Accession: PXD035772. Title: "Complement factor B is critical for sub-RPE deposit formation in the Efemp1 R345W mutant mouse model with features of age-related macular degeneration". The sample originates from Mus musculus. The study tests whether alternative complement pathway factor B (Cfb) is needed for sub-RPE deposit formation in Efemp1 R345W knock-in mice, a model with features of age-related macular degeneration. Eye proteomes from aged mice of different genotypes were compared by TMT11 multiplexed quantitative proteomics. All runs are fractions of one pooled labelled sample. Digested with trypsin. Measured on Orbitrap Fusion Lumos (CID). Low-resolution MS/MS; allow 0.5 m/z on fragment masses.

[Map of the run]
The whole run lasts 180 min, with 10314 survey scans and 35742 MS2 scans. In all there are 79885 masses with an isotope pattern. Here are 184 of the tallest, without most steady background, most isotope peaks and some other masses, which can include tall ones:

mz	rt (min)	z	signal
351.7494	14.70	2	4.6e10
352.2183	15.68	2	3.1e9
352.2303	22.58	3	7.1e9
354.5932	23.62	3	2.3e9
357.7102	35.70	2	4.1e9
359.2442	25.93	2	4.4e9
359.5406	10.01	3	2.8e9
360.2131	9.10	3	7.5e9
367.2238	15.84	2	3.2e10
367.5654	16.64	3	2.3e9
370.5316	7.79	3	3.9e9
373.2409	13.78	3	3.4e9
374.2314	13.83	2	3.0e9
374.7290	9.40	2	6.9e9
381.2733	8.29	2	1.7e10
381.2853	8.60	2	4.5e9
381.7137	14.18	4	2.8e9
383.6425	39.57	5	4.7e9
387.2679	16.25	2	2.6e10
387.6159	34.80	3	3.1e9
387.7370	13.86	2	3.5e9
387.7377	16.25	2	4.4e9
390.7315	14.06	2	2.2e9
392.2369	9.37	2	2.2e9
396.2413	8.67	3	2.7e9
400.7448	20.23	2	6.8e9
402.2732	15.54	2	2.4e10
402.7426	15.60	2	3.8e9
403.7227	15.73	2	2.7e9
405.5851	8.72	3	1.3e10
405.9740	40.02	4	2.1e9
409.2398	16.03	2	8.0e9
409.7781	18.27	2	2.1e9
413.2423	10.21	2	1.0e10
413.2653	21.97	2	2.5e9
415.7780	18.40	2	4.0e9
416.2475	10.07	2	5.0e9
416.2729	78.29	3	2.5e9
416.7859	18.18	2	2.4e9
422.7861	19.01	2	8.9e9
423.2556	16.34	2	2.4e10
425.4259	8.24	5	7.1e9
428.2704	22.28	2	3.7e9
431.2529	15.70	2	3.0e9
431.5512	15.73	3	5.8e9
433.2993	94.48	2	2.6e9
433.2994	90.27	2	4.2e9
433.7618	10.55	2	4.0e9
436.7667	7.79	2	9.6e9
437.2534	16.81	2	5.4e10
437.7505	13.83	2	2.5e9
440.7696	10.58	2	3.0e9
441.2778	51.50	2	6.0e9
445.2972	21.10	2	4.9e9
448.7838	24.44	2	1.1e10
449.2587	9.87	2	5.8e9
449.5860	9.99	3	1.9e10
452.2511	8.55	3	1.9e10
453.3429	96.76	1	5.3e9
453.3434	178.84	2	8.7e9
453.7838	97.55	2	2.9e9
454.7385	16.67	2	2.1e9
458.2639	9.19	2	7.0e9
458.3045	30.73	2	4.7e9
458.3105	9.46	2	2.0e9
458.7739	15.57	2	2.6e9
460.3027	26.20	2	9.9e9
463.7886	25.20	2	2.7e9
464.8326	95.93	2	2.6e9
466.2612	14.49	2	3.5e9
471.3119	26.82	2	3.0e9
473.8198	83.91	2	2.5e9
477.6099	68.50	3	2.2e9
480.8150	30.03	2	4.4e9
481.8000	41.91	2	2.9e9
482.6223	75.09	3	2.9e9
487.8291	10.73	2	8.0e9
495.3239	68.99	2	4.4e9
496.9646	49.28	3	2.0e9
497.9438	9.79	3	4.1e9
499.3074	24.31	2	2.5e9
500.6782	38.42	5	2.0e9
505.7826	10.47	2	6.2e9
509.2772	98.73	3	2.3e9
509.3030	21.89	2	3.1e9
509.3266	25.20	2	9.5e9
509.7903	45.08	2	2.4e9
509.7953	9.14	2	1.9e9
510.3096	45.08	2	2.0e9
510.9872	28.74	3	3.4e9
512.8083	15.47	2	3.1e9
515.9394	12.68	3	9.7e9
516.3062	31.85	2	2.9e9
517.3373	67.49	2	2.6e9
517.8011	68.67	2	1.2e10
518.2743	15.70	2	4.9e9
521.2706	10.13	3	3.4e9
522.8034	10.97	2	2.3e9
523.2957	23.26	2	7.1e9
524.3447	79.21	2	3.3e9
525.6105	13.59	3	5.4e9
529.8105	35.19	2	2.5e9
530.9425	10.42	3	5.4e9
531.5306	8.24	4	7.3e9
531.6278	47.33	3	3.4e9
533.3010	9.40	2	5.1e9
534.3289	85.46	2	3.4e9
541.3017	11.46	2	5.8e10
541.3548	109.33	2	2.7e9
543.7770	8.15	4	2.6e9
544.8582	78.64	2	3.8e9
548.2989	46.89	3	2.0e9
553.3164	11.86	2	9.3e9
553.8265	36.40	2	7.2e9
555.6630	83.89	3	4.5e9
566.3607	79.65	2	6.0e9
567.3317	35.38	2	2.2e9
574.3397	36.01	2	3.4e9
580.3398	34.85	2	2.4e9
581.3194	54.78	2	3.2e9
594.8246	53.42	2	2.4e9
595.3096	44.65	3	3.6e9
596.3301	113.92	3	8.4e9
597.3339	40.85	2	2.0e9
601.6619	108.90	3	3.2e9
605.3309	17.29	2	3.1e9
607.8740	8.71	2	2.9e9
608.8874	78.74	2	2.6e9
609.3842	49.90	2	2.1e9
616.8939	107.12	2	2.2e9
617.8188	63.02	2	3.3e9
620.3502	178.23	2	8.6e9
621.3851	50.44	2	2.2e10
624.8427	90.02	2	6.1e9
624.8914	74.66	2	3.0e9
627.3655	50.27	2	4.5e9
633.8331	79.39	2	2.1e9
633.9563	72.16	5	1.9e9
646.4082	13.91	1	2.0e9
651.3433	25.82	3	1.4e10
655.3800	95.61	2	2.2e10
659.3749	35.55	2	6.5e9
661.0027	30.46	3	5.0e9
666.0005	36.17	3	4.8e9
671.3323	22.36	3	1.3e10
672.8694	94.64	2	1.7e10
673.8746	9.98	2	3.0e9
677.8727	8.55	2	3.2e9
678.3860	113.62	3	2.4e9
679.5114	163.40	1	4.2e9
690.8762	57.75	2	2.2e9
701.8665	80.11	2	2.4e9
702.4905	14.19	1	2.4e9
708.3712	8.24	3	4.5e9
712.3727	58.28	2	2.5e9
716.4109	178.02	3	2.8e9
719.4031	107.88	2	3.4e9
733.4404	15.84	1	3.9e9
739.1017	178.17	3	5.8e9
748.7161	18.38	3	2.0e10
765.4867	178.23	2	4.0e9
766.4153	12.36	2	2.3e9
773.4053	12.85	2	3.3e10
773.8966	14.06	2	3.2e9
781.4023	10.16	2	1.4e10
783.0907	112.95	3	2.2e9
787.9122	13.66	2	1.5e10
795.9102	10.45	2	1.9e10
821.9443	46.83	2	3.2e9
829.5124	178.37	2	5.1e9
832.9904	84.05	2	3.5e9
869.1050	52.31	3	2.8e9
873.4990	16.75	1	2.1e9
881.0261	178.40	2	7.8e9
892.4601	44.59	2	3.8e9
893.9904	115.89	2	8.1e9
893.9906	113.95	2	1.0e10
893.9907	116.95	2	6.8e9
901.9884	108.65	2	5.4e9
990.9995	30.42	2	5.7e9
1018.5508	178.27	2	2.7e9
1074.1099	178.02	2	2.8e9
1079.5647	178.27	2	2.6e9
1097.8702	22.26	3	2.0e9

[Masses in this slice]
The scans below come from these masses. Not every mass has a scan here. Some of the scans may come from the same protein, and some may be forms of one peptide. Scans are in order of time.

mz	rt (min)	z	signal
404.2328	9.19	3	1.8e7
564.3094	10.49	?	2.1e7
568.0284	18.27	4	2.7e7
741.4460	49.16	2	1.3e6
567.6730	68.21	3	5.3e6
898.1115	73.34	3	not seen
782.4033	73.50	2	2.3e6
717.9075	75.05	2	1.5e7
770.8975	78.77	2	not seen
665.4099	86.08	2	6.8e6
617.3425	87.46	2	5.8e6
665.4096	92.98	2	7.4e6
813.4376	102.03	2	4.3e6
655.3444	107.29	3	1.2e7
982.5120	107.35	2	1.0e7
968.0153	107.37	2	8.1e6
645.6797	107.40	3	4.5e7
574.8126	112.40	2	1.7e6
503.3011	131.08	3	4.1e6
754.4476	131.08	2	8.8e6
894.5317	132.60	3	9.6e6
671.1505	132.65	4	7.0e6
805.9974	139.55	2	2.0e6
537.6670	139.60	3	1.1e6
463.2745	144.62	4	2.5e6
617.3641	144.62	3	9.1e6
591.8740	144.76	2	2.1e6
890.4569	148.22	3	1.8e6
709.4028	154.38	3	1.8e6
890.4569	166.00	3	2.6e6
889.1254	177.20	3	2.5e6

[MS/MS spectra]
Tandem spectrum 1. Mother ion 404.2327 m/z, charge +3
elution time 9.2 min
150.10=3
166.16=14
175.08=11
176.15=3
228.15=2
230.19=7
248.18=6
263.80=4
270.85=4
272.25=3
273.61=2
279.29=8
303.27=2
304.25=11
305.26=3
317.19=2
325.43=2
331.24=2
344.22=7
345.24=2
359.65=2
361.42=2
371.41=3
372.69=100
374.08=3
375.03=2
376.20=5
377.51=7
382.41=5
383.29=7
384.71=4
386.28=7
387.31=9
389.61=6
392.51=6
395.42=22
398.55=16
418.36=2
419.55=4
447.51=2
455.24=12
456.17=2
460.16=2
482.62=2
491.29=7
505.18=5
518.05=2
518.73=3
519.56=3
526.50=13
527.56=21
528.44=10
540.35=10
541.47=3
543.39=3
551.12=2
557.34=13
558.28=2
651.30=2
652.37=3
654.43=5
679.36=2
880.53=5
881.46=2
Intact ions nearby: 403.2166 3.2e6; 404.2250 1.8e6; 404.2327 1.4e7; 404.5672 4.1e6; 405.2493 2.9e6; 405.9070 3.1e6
Assigned peaks:
398.55: precursor-H2O^3+
166.16: y2^2+
557.34: y4
526.50: b3
455.24: b2
175.08: y1
540.35: y4-NH3
279.29: y4^2+
880.53: b6
654.43: b4
541.47: y4-NH3 M+1
456.17: b2 M+1
460.16: y3
331.24: y2
558.28: y4 M+1
881.46: b6 M+1
First choice: [TMT6plex]-PQAQPERR (confidence 0.99)
Source protein: Ferrochelatase, mitochondrial (Fech, P22315)

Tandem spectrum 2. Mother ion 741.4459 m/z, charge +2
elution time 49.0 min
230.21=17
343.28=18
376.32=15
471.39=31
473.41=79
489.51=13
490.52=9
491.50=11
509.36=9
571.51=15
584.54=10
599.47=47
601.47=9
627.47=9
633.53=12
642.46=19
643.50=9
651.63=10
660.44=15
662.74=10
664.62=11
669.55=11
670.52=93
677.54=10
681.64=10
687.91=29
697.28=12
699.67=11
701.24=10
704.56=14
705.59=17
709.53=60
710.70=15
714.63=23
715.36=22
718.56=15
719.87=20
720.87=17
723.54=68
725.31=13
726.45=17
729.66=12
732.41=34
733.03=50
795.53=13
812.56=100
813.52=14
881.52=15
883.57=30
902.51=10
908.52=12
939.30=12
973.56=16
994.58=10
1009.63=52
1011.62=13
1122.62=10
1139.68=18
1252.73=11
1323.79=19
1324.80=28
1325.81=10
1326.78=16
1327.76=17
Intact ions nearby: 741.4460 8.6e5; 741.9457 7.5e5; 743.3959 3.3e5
Assigned peaks:
812.56: y5
670.52: b4
473.41: y2
1009.63: b7
599.47: b3
732.41: precursor-H2O^2+
471.39: b2
883.57: y6
715.36: y4
642.46: a4
1139.68: y8
343.28: b1
571.51: a3
881.52: b6
376.32: y1
813.52: y5 M+1
1011.62: y7
795.53: y5-NH3
994.58: y7-NH3
1122.62: y8-NH3
601.47: y3
First choice: [TMT6plex]-LQQAPNQPK[TMT6plex] (confidence 0.99)
Source protein: BRCA2-interacting transcriptional repressor EMSY (Emsy, Q8BMB0)

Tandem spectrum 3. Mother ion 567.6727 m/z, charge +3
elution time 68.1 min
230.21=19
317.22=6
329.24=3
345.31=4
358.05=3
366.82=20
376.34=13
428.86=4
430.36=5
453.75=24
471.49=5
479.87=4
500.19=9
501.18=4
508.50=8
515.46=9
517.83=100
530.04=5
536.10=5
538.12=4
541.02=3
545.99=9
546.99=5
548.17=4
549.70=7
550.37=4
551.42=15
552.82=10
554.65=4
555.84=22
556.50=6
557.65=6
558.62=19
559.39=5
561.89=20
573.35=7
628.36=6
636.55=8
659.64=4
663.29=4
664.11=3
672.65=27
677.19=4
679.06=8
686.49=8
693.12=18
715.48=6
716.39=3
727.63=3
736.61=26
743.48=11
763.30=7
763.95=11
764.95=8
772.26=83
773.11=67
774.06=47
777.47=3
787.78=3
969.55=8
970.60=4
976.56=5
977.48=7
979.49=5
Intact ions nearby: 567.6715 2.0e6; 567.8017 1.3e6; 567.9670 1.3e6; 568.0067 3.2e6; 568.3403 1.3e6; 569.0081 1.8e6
Assigned peaks:
561.89: precursor-H2O^3+
366.82: y4^2+
693.12: y10^2+
376.34: y1
743.48: b5
515.46: y2-NH3
969.55: b7
686.49: b4
508.50: y7^2+
636.55: y9^2+
317.22: b1
430.36: b2
970.60: b7 M+1
479.87: y6^2+
First choice: [TMT6plex]-SLQQGPESLRK[TMT6plex] (confidence 0.99)
Source protein: TRIO and F-actin-binding protein (Triobp, Q99KW3)

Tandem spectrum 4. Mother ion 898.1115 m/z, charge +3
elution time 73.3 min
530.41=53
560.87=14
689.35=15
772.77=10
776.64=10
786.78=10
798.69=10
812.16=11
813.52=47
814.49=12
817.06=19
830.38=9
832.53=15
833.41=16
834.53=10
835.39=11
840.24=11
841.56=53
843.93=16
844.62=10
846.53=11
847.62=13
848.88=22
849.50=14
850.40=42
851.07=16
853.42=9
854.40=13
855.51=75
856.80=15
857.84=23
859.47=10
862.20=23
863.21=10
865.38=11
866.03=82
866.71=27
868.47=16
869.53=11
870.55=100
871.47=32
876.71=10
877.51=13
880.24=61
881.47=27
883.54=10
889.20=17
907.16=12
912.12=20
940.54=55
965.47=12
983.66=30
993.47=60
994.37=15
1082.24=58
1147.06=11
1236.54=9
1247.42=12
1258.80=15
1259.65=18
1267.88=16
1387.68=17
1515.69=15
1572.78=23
Assigned peaks:
870.55: y7
855.51: b14^2+
993.47: b7
1082.24: b19^2+
940.54: b16^2+
530.41: y3
841.56: y15-H2O^2+
813.52: y6
850.40: y15^2+
871.47: y7 M+1
983.66: y8
1572.78: b13
912.12: b15^2+
1387.68: b11
833.41: b6
689.35: b4
1515.69: b12
994.37: b7 M+1
560.87: y9^2+
814.49: y6 M+1
1147.06: y20^2+
846.53: b14-H2O^2+
834.53: b6 M+1
First choice: [TMT6plex]-AVC[Carbamidomethyl]ESGC[Carbamidomethyl]PPAEQGHLGPGEPGK[TMT6plex] (confidence 0.99)
Source protein: Myelin transcription factor 1 (Myt1, Q8CFC2)

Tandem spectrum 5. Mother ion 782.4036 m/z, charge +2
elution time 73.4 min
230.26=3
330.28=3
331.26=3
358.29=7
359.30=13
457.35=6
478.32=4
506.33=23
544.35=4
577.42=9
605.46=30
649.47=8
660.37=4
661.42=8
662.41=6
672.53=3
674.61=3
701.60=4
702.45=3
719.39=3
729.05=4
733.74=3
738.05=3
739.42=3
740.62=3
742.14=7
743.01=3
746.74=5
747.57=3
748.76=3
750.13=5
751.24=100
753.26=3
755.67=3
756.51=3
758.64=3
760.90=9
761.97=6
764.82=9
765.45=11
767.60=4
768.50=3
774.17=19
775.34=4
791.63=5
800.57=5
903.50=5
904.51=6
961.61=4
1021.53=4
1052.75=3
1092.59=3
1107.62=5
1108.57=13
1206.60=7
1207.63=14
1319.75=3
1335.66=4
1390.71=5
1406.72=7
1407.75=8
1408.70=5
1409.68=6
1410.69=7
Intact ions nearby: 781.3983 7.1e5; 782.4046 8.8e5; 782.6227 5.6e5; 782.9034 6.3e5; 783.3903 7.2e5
Assigned peaks:
774.17: precursor-NH3^2+
359.30: y3
661.42: y6
1206.60: y11
358.29: b1
457.35: b2
903.50: b6
1107.62: y10
544.35: b3
331.26: y6^2+
330.28: a1
First choice: [TMT6plex]-QVSTEEGMNLAR (confidence 0.90)
Source protein: GTP-binding protein Rit2 (Rit2, P70425)

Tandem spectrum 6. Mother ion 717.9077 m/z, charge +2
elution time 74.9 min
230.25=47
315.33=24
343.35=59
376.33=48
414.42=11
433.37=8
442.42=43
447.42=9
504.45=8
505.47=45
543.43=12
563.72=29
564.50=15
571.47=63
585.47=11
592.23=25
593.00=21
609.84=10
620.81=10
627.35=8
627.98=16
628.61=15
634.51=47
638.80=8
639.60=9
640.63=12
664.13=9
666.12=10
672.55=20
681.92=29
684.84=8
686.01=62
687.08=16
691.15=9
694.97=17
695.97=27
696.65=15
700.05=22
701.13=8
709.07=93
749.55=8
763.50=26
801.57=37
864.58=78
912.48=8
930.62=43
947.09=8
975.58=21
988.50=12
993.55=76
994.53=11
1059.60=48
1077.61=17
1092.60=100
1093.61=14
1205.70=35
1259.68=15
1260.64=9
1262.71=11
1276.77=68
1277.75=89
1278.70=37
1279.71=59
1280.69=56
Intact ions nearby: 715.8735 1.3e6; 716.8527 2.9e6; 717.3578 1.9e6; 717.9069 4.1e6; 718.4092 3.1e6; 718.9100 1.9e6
Assigned peaks:
1092.60: y7
709.07: precursor-H2O^2+
864.58: y5
993.55: y6
571.47: b3
343.35: b1
376.33: y1
1059.60: b7
634.51: y3
505.47: y2
442.42: b2
930.62: b6
801.57: b5
763.50: y4
315.33: a1
975.58: y6-H2O
672.55: b4
1093.61: y7 M+1
543.43: a3
414.42: a2
994.53: y6 M+1
912.48: b6-H2O
First choice: [TMT6plex]-LVETEEEK[TMT6plex] (confidence 0.99)
Source protein: Isoform 3 of Rab GTPase-activating protein 1-like (Rabgap1l, A6H6A9-3) (or a close relative)

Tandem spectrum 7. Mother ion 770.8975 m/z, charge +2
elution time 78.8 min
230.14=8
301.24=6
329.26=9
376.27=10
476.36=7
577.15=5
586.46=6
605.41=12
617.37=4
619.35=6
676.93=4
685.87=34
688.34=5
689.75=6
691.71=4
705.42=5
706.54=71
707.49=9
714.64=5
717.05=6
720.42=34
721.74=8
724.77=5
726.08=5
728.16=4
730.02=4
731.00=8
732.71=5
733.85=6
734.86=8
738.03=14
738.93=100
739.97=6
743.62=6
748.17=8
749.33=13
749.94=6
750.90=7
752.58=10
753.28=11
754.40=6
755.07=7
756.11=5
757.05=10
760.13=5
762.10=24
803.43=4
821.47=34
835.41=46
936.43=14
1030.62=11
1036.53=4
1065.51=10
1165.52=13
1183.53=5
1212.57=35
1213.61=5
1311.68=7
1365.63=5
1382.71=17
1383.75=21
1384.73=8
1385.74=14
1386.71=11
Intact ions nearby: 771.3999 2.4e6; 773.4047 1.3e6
Assigned peaks:
706.54: y4
835.41: b5
1212.57: y8
720.42: b4
821.47: y5
762.10: precursor-H2O^2+
936.43: y6
1165.52: b8
605.41: b3
376.27: y1
1065.51: y7
329.26: b1
707.49: y4 M+1
476.36: b2
301.24: a1
619.35: y3
1213.61: y8 M+1
688.34: y4-H2O
803.43: y5-H2O
1036.53: b7
First choice: [TMT6plex]-VFEDN[Deamidated]SNEK[TMT6plex] (confidence 0.99)
Source protein: 17S U2 SnRNP complex component HTATSF1 (Htatsf1, Q8BGC0)

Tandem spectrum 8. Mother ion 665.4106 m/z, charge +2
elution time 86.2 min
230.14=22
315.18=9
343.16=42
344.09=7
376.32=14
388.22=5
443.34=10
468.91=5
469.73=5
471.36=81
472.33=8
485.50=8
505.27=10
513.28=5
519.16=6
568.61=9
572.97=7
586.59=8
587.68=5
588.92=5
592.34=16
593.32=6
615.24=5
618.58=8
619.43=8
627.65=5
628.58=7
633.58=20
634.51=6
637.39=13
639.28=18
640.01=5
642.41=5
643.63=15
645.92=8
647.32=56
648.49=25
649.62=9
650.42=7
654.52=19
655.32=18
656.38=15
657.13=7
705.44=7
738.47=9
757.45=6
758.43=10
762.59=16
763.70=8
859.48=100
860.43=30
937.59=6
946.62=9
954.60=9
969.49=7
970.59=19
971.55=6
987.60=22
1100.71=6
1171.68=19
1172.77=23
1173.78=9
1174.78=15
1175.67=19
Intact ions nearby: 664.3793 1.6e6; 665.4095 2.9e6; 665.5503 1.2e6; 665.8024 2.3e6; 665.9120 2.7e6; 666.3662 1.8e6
Assigned peaks:
859.48: y6
471.36: b2
343.16: b1
860.43: y6 M+1
987.60: y7
970.59: y7-NH3
762.59: y5
592.34: y3
376.32: y1
443.34: a2
505.27: y2
738.47: b5
954.60: b7
315.18: a1
763.70: y5 M+1
472.33: b2 M+1
969.49: y7-H2O
705.44: y4
593.32: y3 M+1
971.55: y7-NH3 M+1
937.59: b7-NH3
First choice: [TMT6plex]-LQPGLSEK[TMT6plex] (confidence 0.99)
Source protein: 5'(3')-deoxyribonucleotidase, mitochondrial (Nt5m, Q8VCE6)

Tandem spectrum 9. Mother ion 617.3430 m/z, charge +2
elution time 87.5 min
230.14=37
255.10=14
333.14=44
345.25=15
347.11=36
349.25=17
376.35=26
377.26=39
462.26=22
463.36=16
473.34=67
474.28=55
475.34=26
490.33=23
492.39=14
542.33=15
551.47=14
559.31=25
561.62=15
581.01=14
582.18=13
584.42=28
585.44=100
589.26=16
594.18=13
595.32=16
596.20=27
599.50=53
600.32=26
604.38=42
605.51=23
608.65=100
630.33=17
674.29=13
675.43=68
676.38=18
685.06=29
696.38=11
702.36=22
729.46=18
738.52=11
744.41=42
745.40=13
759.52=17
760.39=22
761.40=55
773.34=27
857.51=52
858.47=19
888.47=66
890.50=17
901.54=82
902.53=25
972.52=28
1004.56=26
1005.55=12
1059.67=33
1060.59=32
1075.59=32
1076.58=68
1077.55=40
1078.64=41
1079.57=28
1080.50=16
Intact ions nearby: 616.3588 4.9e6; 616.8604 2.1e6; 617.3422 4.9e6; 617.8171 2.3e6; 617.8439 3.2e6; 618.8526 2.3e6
Assigned peaks:
608.65: precursor-H2O^2+
901.54: b6
675.43: b4
857.51: y8
333.14: y3
744.41: y7
604.38: b3
377.26: b1
1059.67: b8
972.52: b7
559.31: y5
902.53: b6 M+1
490.33: b2
462.26: y4
858.47: y8 M+1
676.38: b4 M+1
349.25: a1
630.33: y6
542.33: y5-NH3
745.40: y7 M+1
First choice: [TMT6plex]-FLNAPEASR (confidence 0.99)
Source protein: 17S U2 SnRNP complex component HTATSF1 (Htatsf1, Q8BGC0)

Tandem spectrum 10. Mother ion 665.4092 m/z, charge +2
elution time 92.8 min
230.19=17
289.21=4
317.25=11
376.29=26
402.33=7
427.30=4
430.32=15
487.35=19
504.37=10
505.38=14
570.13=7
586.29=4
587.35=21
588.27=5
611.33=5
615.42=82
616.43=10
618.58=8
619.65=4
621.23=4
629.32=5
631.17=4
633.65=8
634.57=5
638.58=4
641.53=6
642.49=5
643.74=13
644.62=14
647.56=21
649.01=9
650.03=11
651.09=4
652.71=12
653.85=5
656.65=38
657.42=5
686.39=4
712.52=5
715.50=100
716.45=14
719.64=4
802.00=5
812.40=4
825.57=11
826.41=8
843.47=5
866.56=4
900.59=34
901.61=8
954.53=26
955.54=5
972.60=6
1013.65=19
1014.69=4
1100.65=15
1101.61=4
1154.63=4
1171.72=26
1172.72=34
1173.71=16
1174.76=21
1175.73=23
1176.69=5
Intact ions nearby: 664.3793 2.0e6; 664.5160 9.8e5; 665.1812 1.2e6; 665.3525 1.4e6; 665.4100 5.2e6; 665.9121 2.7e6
Assigned peaks:
715.50: y4
615.42: b4
656.65: precursor-H2O^2+
900.59: y6
376.29: y1
954.53: b7
487.35: b3
1013.65: y7
430.32: b2
505.38: y2
716.45: y4 M+1
317.25: b1
825.57: b6
616.43: b4 M+1
618.58: y3
901.61: y6 M+1
402.33: a2
843.47: y5
712.52: b5
955.54: b7 M+1
289.21: a1
619.65: y3 M+1
1014.69: y7 M+1
First choice: [TMT6plex]-SLGQPLEK[TMT6plex] (confidence 0.99)
Source protein: Exocyst complex component 1 (Exoc1, Q8R3S6)

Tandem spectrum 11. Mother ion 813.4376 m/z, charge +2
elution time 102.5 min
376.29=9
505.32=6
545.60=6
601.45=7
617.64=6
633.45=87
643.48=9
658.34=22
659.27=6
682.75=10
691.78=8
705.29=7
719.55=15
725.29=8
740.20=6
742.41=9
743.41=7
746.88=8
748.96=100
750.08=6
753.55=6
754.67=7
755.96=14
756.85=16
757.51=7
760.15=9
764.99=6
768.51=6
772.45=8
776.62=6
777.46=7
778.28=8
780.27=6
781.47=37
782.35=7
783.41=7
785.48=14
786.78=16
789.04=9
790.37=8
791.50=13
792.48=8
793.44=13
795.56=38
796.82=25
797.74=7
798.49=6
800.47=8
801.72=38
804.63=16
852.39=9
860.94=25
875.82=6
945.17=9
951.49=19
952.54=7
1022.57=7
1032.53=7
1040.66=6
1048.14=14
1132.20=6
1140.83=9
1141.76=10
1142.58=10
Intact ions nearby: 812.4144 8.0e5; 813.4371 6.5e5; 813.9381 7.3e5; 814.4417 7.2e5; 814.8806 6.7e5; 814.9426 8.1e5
Assigned peaks: none made
First choice: no confident match

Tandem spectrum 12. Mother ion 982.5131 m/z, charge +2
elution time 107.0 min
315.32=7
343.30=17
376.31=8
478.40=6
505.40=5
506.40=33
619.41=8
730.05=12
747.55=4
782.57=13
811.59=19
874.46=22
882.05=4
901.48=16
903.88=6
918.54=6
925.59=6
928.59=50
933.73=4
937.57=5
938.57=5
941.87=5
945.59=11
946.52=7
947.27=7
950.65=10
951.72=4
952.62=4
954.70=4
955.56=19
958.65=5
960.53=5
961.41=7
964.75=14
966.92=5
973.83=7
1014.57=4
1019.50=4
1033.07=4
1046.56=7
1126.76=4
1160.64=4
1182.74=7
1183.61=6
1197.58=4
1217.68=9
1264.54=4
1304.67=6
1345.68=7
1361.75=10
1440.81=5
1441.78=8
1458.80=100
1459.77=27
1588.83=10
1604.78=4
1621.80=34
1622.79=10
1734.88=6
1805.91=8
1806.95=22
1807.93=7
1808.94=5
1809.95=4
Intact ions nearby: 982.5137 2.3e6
Assigned peaks:
1458.80: y11
928.59: y5-NH3
1621.80: y12
506.40: b2
811.59: y12^2+
343.30: b1
901.48: b7-NH3
782.57: y4
730.05: y11^2+
945.59: y5
1588.83: b12
1361.75: y10
1622.79: y12 M+1
1217.68: y8
376.31: y1
619.41: y3
946.52: y5 M+1
1046.56: y6
1182.74: b9
315.32: a1
1345.68: b10
1183.61: b9 M+1
918.54: b7
478.40: a2
1304.67: y9
505.40: y2
1440.81: y11-H2O
1160.64: y7
747.55: b5
1604.78: y12-NH3
1019.50: b8
First choice: [TMT6plex]-IYPGSGNTYYNEK[TMT6plex] (confidence 0.99)
Source protein: Immunoglobulin heavy variable 1-76 (Ighv1-76, A0A0G2JFE9)

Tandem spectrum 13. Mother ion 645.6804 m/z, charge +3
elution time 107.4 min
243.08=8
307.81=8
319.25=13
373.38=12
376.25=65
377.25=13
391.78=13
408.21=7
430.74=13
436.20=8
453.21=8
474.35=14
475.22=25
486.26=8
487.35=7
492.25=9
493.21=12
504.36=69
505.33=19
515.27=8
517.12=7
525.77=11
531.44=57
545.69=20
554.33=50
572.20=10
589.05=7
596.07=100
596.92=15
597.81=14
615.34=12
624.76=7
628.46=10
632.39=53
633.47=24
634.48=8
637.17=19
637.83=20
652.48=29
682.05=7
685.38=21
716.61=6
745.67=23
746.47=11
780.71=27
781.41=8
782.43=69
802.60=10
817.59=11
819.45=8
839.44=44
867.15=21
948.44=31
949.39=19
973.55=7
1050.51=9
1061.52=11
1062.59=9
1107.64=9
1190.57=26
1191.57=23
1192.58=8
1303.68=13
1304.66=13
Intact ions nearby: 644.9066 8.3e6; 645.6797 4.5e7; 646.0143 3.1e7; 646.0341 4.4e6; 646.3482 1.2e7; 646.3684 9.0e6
Assigned peaks:
596.07: b8^2+
504.36: y2
376.25: y1
531.44: b7^2+
632.39: y3
948.44: b6
652.48: b9^2+
1190.57: b8
633.47: y3 M+1
1191.57: b8 M+1
505.33: y2 M+1
949.39: b6 M+1
1304.66: b9 M+1
1303.68: b9
377.25: y1 M+1
373.38: y4^2+
615.34: y3-NH3 or y8-H2O^2+
1061.52: b7
1062.59: b7 M+1
819.45: b5
486.26: b2
624.76: y8^2+
682.05: y9^2+
First choice: [TMT6plex]-QQSDMELEIQQK[TMT6plex] (confidence 0.99)
Source protein: Isoleucine--tRNA ligase, mitochondrial (Iars2, Q8BIJ6)

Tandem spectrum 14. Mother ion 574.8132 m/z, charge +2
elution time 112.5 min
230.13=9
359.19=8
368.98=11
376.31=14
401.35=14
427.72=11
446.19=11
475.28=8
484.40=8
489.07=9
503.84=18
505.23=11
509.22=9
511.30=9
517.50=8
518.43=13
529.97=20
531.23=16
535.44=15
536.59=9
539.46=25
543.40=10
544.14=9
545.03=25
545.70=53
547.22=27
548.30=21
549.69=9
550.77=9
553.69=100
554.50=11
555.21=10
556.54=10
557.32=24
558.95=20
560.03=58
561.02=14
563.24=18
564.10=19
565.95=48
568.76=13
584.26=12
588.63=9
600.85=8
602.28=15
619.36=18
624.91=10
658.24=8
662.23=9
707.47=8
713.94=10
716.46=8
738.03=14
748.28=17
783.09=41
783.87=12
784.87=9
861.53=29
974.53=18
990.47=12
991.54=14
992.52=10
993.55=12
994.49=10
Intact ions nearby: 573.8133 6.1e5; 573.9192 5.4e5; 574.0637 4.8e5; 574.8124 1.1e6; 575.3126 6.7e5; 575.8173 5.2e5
Assigned peaks:
565.95: precursor-H2O^2+
861.53: b5
974.53: b6
619.36: b3
748.28: b4
401.35: y3
359.19: b1
First choice: [TMT6plex]-EMEELLR (confidence 0.90)
Source protein: Glucocorticoid modulatory element-binding protein 1 (Gmeb1, Q9JL60)

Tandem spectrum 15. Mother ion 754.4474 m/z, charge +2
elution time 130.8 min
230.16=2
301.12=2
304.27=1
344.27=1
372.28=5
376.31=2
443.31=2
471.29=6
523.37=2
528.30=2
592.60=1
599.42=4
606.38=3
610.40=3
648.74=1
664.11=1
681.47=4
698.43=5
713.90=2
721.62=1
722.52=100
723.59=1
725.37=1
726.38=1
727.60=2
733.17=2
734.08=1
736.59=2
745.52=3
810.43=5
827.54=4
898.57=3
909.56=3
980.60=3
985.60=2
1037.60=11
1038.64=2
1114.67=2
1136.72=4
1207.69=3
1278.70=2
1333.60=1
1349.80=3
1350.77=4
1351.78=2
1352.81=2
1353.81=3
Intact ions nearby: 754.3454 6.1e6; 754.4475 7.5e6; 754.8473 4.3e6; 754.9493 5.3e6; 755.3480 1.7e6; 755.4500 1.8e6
Assigned peaks:
1037.60: y8
471.29: b3
372.28: b2
698.43: b6
810.43: y5
827.54: b7
681.47: y4
599.42: b5
1136.72: y9
1207.69: y10
610.40: y3
909.56: y6
745.52: precursor-H2O^2+
898.57: b8
980.60: y7
376.31: y1
301.12: b1
528.30: b4
523.37: y2
985.60: b9
1114.67: b10-H2O
1038.64: y8 M+1
443.31: a3
344.27: a2
First choice: [TMT6plex]-AAVGAVEASFK[TMT6plex] (confidence 0.99)
Source protein: Pyruvate kinase PKM (Pkm, P52480)

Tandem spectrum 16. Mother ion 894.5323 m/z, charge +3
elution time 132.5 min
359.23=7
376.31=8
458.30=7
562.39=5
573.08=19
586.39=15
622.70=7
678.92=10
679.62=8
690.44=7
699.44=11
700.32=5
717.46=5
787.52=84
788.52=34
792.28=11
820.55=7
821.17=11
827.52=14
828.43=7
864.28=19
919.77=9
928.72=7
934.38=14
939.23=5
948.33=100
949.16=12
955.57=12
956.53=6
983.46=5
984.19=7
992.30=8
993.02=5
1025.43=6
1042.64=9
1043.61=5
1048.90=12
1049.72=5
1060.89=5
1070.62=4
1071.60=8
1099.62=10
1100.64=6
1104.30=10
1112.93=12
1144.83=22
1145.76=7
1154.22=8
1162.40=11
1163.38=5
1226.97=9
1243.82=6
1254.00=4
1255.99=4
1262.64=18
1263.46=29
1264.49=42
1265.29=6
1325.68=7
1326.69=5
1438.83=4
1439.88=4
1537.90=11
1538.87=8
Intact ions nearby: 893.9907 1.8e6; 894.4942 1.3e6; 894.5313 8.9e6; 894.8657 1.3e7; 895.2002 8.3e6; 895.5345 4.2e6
Assigned peaks:
948.33: b13^2+
787.52: y6
788.52: y6 M+1
1144.83: y7 or b18-H2O^2+
573.08: y7^2+
864.28: y13^2+
586.39: b3
827.52: b5
955.57: b6
1048.90: y16^2+
1112.93: y17^2+
699.44: b4
792.28: y11^2+
1537.90: b12
1162.40: y18^2+
678.92: y9^2+
1104.30: b17^2+
1099.62: b8
1042.64: b7
376.31: y1
1538.87: b12 M+1
992.30: y15^2+
1071.60: a8
690.44: y5
820.55: y12^2+
1325.68: b10
828.43: b5 M+1
956.53: b6 M+1
1243.82: y8
1100.64: b8 M+1
700.32: b4 M+1
562.39: y3
1043.61: b7 M+1
1060.89: b16^2+
939.23: b13-H2O^2+
1326.69: b10 M+1
1438.83: b11
1439.88: b11 M+1
First choice: [TMT6plex]-EVQLQQSGPELVK[TMT6plex]PGASVK[TMT6plex] (confidence 0.99)
Source protein: Ig heavy chain V region AC38 205.12 (P06330) (or a close relative)

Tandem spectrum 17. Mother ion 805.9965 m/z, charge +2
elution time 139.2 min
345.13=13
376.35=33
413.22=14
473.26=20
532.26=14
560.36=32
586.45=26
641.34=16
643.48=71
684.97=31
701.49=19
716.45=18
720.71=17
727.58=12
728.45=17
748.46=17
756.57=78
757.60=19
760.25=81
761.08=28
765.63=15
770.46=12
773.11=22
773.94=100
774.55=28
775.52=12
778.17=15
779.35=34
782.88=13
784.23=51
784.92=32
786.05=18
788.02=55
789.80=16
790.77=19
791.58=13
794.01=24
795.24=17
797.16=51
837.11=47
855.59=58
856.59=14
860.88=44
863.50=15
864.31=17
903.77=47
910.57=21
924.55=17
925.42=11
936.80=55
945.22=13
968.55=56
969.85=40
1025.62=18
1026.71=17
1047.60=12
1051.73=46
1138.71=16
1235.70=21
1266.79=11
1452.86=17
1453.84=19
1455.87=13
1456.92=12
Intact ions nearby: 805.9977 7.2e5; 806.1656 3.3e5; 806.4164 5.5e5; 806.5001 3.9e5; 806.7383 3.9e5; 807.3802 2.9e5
Assigned peaks:
756.57: y5
643.48: y4
855.59: y6
968.55: b7
797.16: precursor-H2O^2+
1051.73: y8
376.35: y1
560.36: b3
586.45: y3
1235.70: b10
473.26: b2
757.60: y5 M+1
1025.62: b8
728.45: a5
1138.71: y9
856.59: y6 M+1
532.26: a3
345.13: b1
1266.79: y10
First choice: [TMT6plex]-N[Deamidated]QSPVVLGPIK[TMT6plex] (confidence 0.98)
Source protein: Microtubule-associated protein 6 (Map6, Q7TSJ2)

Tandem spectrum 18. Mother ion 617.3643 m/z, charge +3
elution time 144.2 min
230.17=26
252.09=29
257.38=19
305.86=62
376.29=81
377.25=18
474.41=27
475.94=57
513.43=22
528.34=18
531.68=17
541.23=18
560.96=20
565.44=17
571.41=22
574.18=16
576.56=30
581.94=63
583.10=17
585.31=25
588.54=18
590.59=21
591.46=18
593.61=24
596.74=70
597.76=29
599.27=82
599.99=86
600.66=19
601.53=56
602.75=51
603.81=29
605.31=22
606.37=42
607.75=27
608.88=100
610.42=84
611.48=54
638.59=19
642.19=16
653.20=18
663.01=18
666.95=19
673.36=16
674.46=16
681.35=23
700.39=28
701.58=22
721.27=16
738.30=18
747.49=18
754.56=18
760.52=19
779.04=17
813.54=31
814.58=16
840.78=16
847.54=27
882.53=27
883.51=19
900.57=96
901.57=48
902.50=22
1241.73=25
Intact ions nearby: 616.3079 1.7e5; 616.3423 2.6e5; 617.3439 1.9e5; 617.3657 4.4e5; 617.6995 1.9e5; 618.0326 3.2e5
Assigned peaks:
900.57: b6
610.42: y3
376.29: y1
305.86: y3^2+
475.94: y7^2+
901.57: b6 M+1
813.54: b5
700.39: b4
882.53: b6-H2O
585.31: b9^2+
681.35: y4
513.43: y2
571.41: b3
257.38: y2^2+
883.51: b6-H2O M+1
377.25: y1 M+1
754.56: y12^2+
814.58: b5 M+1
First choice: [TMT6plex]-LLDELSPATAPHK[TMT6plex] (confidence 0.99)
Source protein: Ferrochelatase, mitochondrial (Fech, P22315)

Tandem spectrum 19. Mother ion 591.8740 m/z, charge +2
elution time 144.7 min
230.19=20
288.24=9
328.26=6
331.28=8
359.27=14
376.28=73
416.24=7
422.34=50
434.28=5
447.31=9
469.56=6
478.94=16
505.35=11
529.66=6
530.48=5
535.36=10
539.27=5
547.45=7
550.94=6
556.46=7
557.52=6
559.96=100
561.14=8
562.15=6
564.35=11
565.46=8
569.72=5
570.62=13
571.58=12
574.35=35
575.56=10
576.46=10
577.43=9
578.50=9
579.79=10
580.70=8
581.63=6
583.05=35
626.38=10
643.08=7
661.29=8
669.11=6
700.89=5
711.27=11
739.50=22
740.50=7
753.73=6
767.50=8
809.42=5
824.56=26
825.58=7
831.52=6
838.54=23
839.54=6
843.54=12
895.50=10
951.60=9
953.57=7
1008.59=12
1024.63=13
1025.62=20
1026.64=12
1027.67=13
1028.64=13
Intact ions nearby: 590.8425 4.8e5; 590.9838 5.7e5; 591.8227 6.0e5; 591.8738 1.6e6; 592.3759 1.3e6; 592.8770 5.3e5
Assigned peaks:
583.05: precursor-H2O^2+
824.56: y8
838.54: b6
739.50: b5
359.27: b1
1008.59: b8
626.38: b4
951.60: b7
767.50: y7
331.28: a1
416.24: b2
740.50: b5 M+1
825.58: y8 M+1
839.54: b6 M+1
328.26: y3-NH3
First choice: [TMT6plex]-EGPLLVLGR (confidence 0.99)
Source protein: Peptidyl-glycine alpha-amidating monooxygenase (Pam, P97467)

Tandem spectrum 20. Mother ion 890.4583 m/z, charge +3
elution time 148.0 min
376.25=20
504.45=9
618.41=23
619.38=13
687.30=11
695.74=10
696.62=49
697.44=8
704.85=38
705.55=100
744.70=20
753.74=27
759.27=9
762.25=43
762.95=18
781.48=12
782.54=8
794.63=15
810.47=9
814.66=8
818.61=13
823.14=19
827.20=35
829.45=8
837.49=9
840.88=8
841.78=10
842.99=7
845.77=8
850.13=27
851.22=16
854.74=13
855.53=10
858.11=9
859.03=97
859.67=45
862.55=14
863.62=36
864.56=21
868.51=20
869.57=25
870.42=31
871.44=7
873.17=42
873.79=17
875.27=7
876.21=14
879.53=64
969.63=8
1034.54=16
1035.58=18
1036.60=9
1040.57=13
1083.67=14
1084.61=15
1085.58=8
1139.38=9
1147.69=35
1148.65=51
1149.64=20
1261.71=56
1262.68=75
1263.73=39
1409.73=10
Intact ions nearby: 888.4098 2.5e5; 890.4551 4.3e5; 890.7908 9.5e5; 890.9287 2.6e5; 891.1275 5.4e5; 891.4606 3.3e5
Assigned peaks:
1261.71: b9
762.25: y12^2+
704.85: y11^2+
1147.69: b8 or b19^2+
618.41: y3
868.51: y5
376.25: y1
1034.54: b7
876.21: y14^2+
1083.67: y8 or b18^2+
862.55: b5
818.61: y13^2+
781.48: y4
504.45: y2
969.63: y6
First choice: [TMT6plex]-SLEW[Trp->Kynurenin]IGDINPNNGGTSYNQK[TMT6plex] (confidence 0.80)
Source protein: Ig heavy chain V region AC38 205.12 (P06330), if the peptide is right

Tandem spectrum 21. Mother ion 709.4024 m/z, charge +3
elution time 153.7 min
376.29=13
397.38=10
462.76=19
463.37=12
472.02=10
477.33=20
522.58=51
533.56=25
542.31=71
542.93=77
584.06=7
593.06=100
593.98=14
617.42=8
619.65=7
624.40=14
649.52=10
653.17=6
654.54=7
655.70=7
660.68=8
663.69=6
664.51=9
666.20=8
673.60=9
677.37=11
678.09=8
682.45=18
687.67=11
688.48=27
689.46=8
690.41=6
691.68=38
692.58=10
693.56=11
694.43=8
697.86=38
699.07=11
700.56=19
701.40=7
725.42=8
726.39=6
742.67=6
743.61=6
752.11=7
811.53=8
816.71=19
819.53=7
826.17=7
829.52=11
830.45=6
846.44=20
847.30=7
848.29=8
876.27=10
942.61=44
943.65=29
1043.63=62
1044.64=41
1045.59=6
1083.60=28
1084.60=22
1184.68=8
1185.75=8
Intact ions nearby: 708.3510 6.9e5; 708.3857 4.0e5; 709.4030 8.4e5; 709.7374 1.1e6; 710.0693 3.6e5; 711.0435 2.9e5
Assigned peaks:
593.06: y8^2+
542.31: y7^2+
1043.63: b8
522.58: b8^2+
942.61: b7
1044.64: b8 M+1
943.65: b7 M+1
1083.60: y7
1084.60: y7 M+1
477.33: y2
462.76: b7-H2O^2+
624.40: y3
376.29: y1
829.52: b6
472.02: b7^2+
649.52: y9^2+
876.27: b14^2+
811.53: b6-H2O
1184.68: y8
725.42: y4
752.11: b12^2+
830.45: b6 M+1
First choice: [TMT6plex]-AIINSTITPNM[Oxidation]TFTK[TMT6plex] (confidence 0.99)
Source protein: Homer protein homolog 1 (Homer1, Q9Z2Y3)

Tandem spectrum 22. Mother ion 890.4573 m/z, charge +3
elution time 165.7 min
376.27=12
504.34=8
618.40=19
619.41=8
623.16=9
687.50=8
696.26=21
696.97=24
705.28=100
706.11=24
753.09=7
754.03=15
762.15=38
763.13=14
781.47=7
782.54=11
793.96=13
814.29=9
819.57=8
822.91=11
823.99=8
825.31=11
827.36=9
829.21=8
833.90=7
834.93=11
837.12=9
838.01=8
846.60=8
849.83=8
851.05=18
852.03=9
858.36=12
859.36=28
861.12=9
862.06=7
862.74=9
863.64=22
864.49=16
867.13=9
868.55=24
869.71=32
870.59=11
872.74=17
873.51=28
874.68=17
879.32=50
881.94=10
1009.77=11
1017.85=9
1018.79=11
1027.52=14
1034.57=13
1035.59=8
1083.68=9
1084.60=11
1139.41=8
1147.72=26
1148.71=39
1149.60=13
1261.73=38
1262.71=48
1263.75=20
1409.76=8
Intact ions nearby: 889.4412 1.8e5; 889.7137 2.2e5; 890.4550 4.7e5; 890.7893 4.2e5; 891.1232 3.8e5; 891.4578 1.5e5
Assigned peaks:
705.28: y11^2+
1261.73: b9
762.15: y12^2+
1147.72: b8 or b19^2+
868.55: y5
618.40: y3
851.05: b14^2+
1034.57: b7
793.96: b12^2+
376.27: y1
822.91: b13^2+
862.74: b5
1083.68: y8 or b18^2+
619.41: y3 M+1
1035.59: b7 M+1
504.34: y2
753.09: y12-H2O^2+
781.47: y4
First choice: [TMT6plex]-SLEW[Trp->Kynurenin]IGDINPNNGGTSYNQK[TMT6plex] (confidence 0.80)
Source protein: Ig heavy chain V region AC38 205.12 (P06330), if the peptide is right

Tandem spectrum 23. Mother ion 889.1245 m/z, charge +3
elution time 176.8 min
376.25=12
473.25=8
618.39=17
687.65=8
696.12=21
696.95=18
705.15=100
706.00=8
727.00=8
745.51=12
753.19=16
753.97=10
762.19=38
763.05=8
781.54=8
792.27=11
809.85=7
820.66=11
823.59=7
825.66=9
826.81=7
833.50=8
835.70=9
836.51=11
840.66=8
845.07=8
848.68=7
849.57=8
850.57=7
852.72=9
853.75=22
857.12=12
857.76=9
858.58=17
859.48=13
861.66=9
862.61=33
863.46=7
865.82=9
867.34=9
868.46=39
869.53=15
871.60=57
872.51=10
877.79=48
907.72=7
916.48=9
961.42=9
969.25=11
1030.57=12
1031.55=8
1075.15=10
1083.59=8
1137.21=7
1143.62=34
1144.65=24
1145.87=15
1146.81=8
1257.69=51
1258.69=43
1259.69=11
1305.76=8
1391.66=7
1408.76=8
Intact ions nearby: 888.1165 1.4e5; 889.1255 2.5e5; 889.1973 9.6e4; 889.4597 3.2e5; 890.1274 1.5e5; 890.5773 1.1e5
Assigned peaks:
705.15: y11^2+
1257.69: b9
1258.69: b9 M+1
868.46: y5
762.19: y12^2+
1143.62: b8
1144.65: b8 M+1
858.58: b5
618.39: y3
869.53: y5 M+1
1030.57: b7
745.51: b4
376.25: y1
792.27: b12^2+
820.66: b13^2+
961.42: y16^2+
1083.59: y8
1408.76: y11
1031.55: b7 M+1
781.54: y4
1391.66: y11-NH3
First choice: [TMT6plex]-SLEWIGDINPNNGGTSYNQK[TMT6plex] (confidence 0.99)
Source protein: Ig heavy chain V region AC38 205.12 (P06330)

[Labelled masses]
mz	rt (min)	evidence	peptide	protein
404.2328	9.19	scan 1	[TMT6plex]-PQAQPERR	Fech
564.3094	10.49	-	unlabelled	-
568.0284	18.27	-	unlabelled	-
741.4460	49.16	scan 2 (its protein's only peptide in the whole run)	[TMT6plex]-LQQAPNQPK[TMT6plex]	Emsy (rests on one peptide)
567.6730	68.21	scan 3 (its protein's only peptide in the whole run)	[TMT6plex]-SLQQGPESLRK[TMT6plex]	Triobp (rests on one peptide)
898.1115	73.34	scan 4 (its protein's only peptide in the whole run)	[TMT6plex]-AVC[Carbamidomethyl]ESGC[Carbamidomethyl]PPAEQGHLGPGEPGK[TMT6plex]	Myt1 (rests on one peptide)
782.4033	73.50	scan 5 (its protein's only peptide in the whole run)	[TMT6plex]-QVSTEEGMNLAR	Rit2 (rests on one peptide)
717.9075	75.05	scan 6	[TMT6plex]-LVETEEEK[TMT6plex]	Rabgap1l (or a close relative)
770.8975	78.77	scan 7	[TMT6plex]-VFEDN[Deamidated]SNEK[TMT6plex]	Htatsf1
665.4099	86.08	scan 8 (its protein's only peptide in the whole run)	[TMT6plex]-LQPGLSEK[TMT6plex]	Nt5m (rests on one peptide)
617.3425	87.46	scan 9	[TMT6plex]-FLNAPEASR	Htatsf1
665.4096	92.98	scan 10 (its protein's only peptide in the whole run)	[TMT6plex]-SLGQPLEK[TMT6plex]	Exoc1 (rests on one peptide)
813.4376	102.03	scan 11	unlabelled	-
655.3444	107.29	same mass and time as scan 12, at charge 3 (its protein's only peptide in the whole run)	[TMT6plex]-IYPGSGNTYYNEK[TMT6plex]	Ighv1-76 (rests on one peptide)
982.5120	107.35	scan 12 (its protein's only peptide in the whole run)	[TMT6plex]-IYPGSGNTYYNEK[TMT6plex]	Ighv1-76 (rests on one peptide)
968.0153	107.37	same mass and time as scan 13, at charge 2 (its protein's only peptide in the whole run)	[TMT6plex]-QQSDMELEIQQK[TMT6plex]	Iars2 (rests on one peptide)
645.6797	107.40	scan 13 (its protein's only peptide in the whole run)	[TMT6plex]-QQSDMELEIQQK[TMT6plex]	Iars2 (rests on one peptide)
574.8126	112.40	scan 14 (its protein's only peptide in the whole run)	[TMT6plex]-EMEELLR	Gmeb1 (rests on one peptide)
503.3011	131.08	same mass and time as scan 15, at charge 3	[TMT6plex]-AAVGAVEASFK[TMT6plex]	Pkm
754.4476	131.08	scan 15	[TMT6plex]-AAVGAVEASFK[TMT6plex]	Pkm
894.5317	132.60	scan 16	[TMT6plex]-EVQLQQSGPELVK[TMT6plex]PGASVK[TMT6plex]	Ig heavy chain V region AC38 205.12 (P06330) (or a close relative)
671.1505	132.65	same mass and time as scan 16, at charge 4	[TMT6plex]-EVQLQQSGPELVK[TMT6plex]PGASVK[TMT6plex]	Ig heavy chain V region AC38 205.12 (P06330) (or a close relative)
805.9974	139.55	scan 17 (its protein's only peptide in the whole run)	[TMT6plex]-N[Deamidated]QSPVVLGPIK[TMT6plex]	Map6 (rests on one peptide)
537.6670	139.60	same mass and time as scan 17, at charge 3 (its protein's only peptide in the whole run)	[TMT6plex]-N[Deamidated]QSPVVLGPIK[TMT6plex]	Map6 (rests on one peptide)
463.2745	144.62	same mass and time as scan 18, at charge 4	[TMT6plex]-LLDELSPATAPHK[TMT6plex]	Fech
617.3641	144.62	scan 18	[TMT6plex]-LLDELSPATAPHK[TMT6plex]	Fech
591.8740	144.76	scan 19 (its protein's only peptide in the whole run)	[TMT6plex]-EGPLLVLGR	Pam (rests on one peptide)
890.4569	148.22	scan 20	[TMT6plex]-SLEW[Trp->Kynurenin]IGDINPNNGGTSYNQK[TMT6plex] (uncertain)	Ig heavy chain V region AC38 205.12 (P06330), if the peptide is right
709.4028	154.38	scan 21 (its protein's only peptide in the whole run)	[TMT6plex]-AIINSTITPNM[Oxidation]TFTK[TMT6plex]	Homer1 (rests on one peptide)
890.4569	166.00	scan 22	[TMT6plex]-SLEW[Trp->Kynurenin]IGDINPNNGGTSYNQK[TMT6plex] (uncertain)	Ig heavy chain V region AC38 205.12 (P06330), if the peptide is right
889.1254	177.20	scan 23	[TMT6plex]-SLEWIGDINPNNGGTSYNQK[TMT6plex]	Ig heavy chain V region AC38 205.12 (P06330)

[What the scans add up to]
- Scans 1 and 18: 2 peptides of Ferrochelatase, mitochondrial (Fech, P22315). These scans cover residues 57-64 and 145-157 of its 422 residues.
- Scans 7 and 9: 2 peptides of 17S U2 SnRNP complex component HTATSF1 (Htatsf1, Q8BGC0). These scans cover residues 373-381 and 700-708 of its 757 residues.
- Scans 16 and 23: 2 peptides of Ig heavy chain V region AC38 205.12 (P06330). These scans cover residues 1-19 and 44-63 of its 118 residues. 1 of the peptides could also come from a close relative. Scans 20 and 22 may belong here too.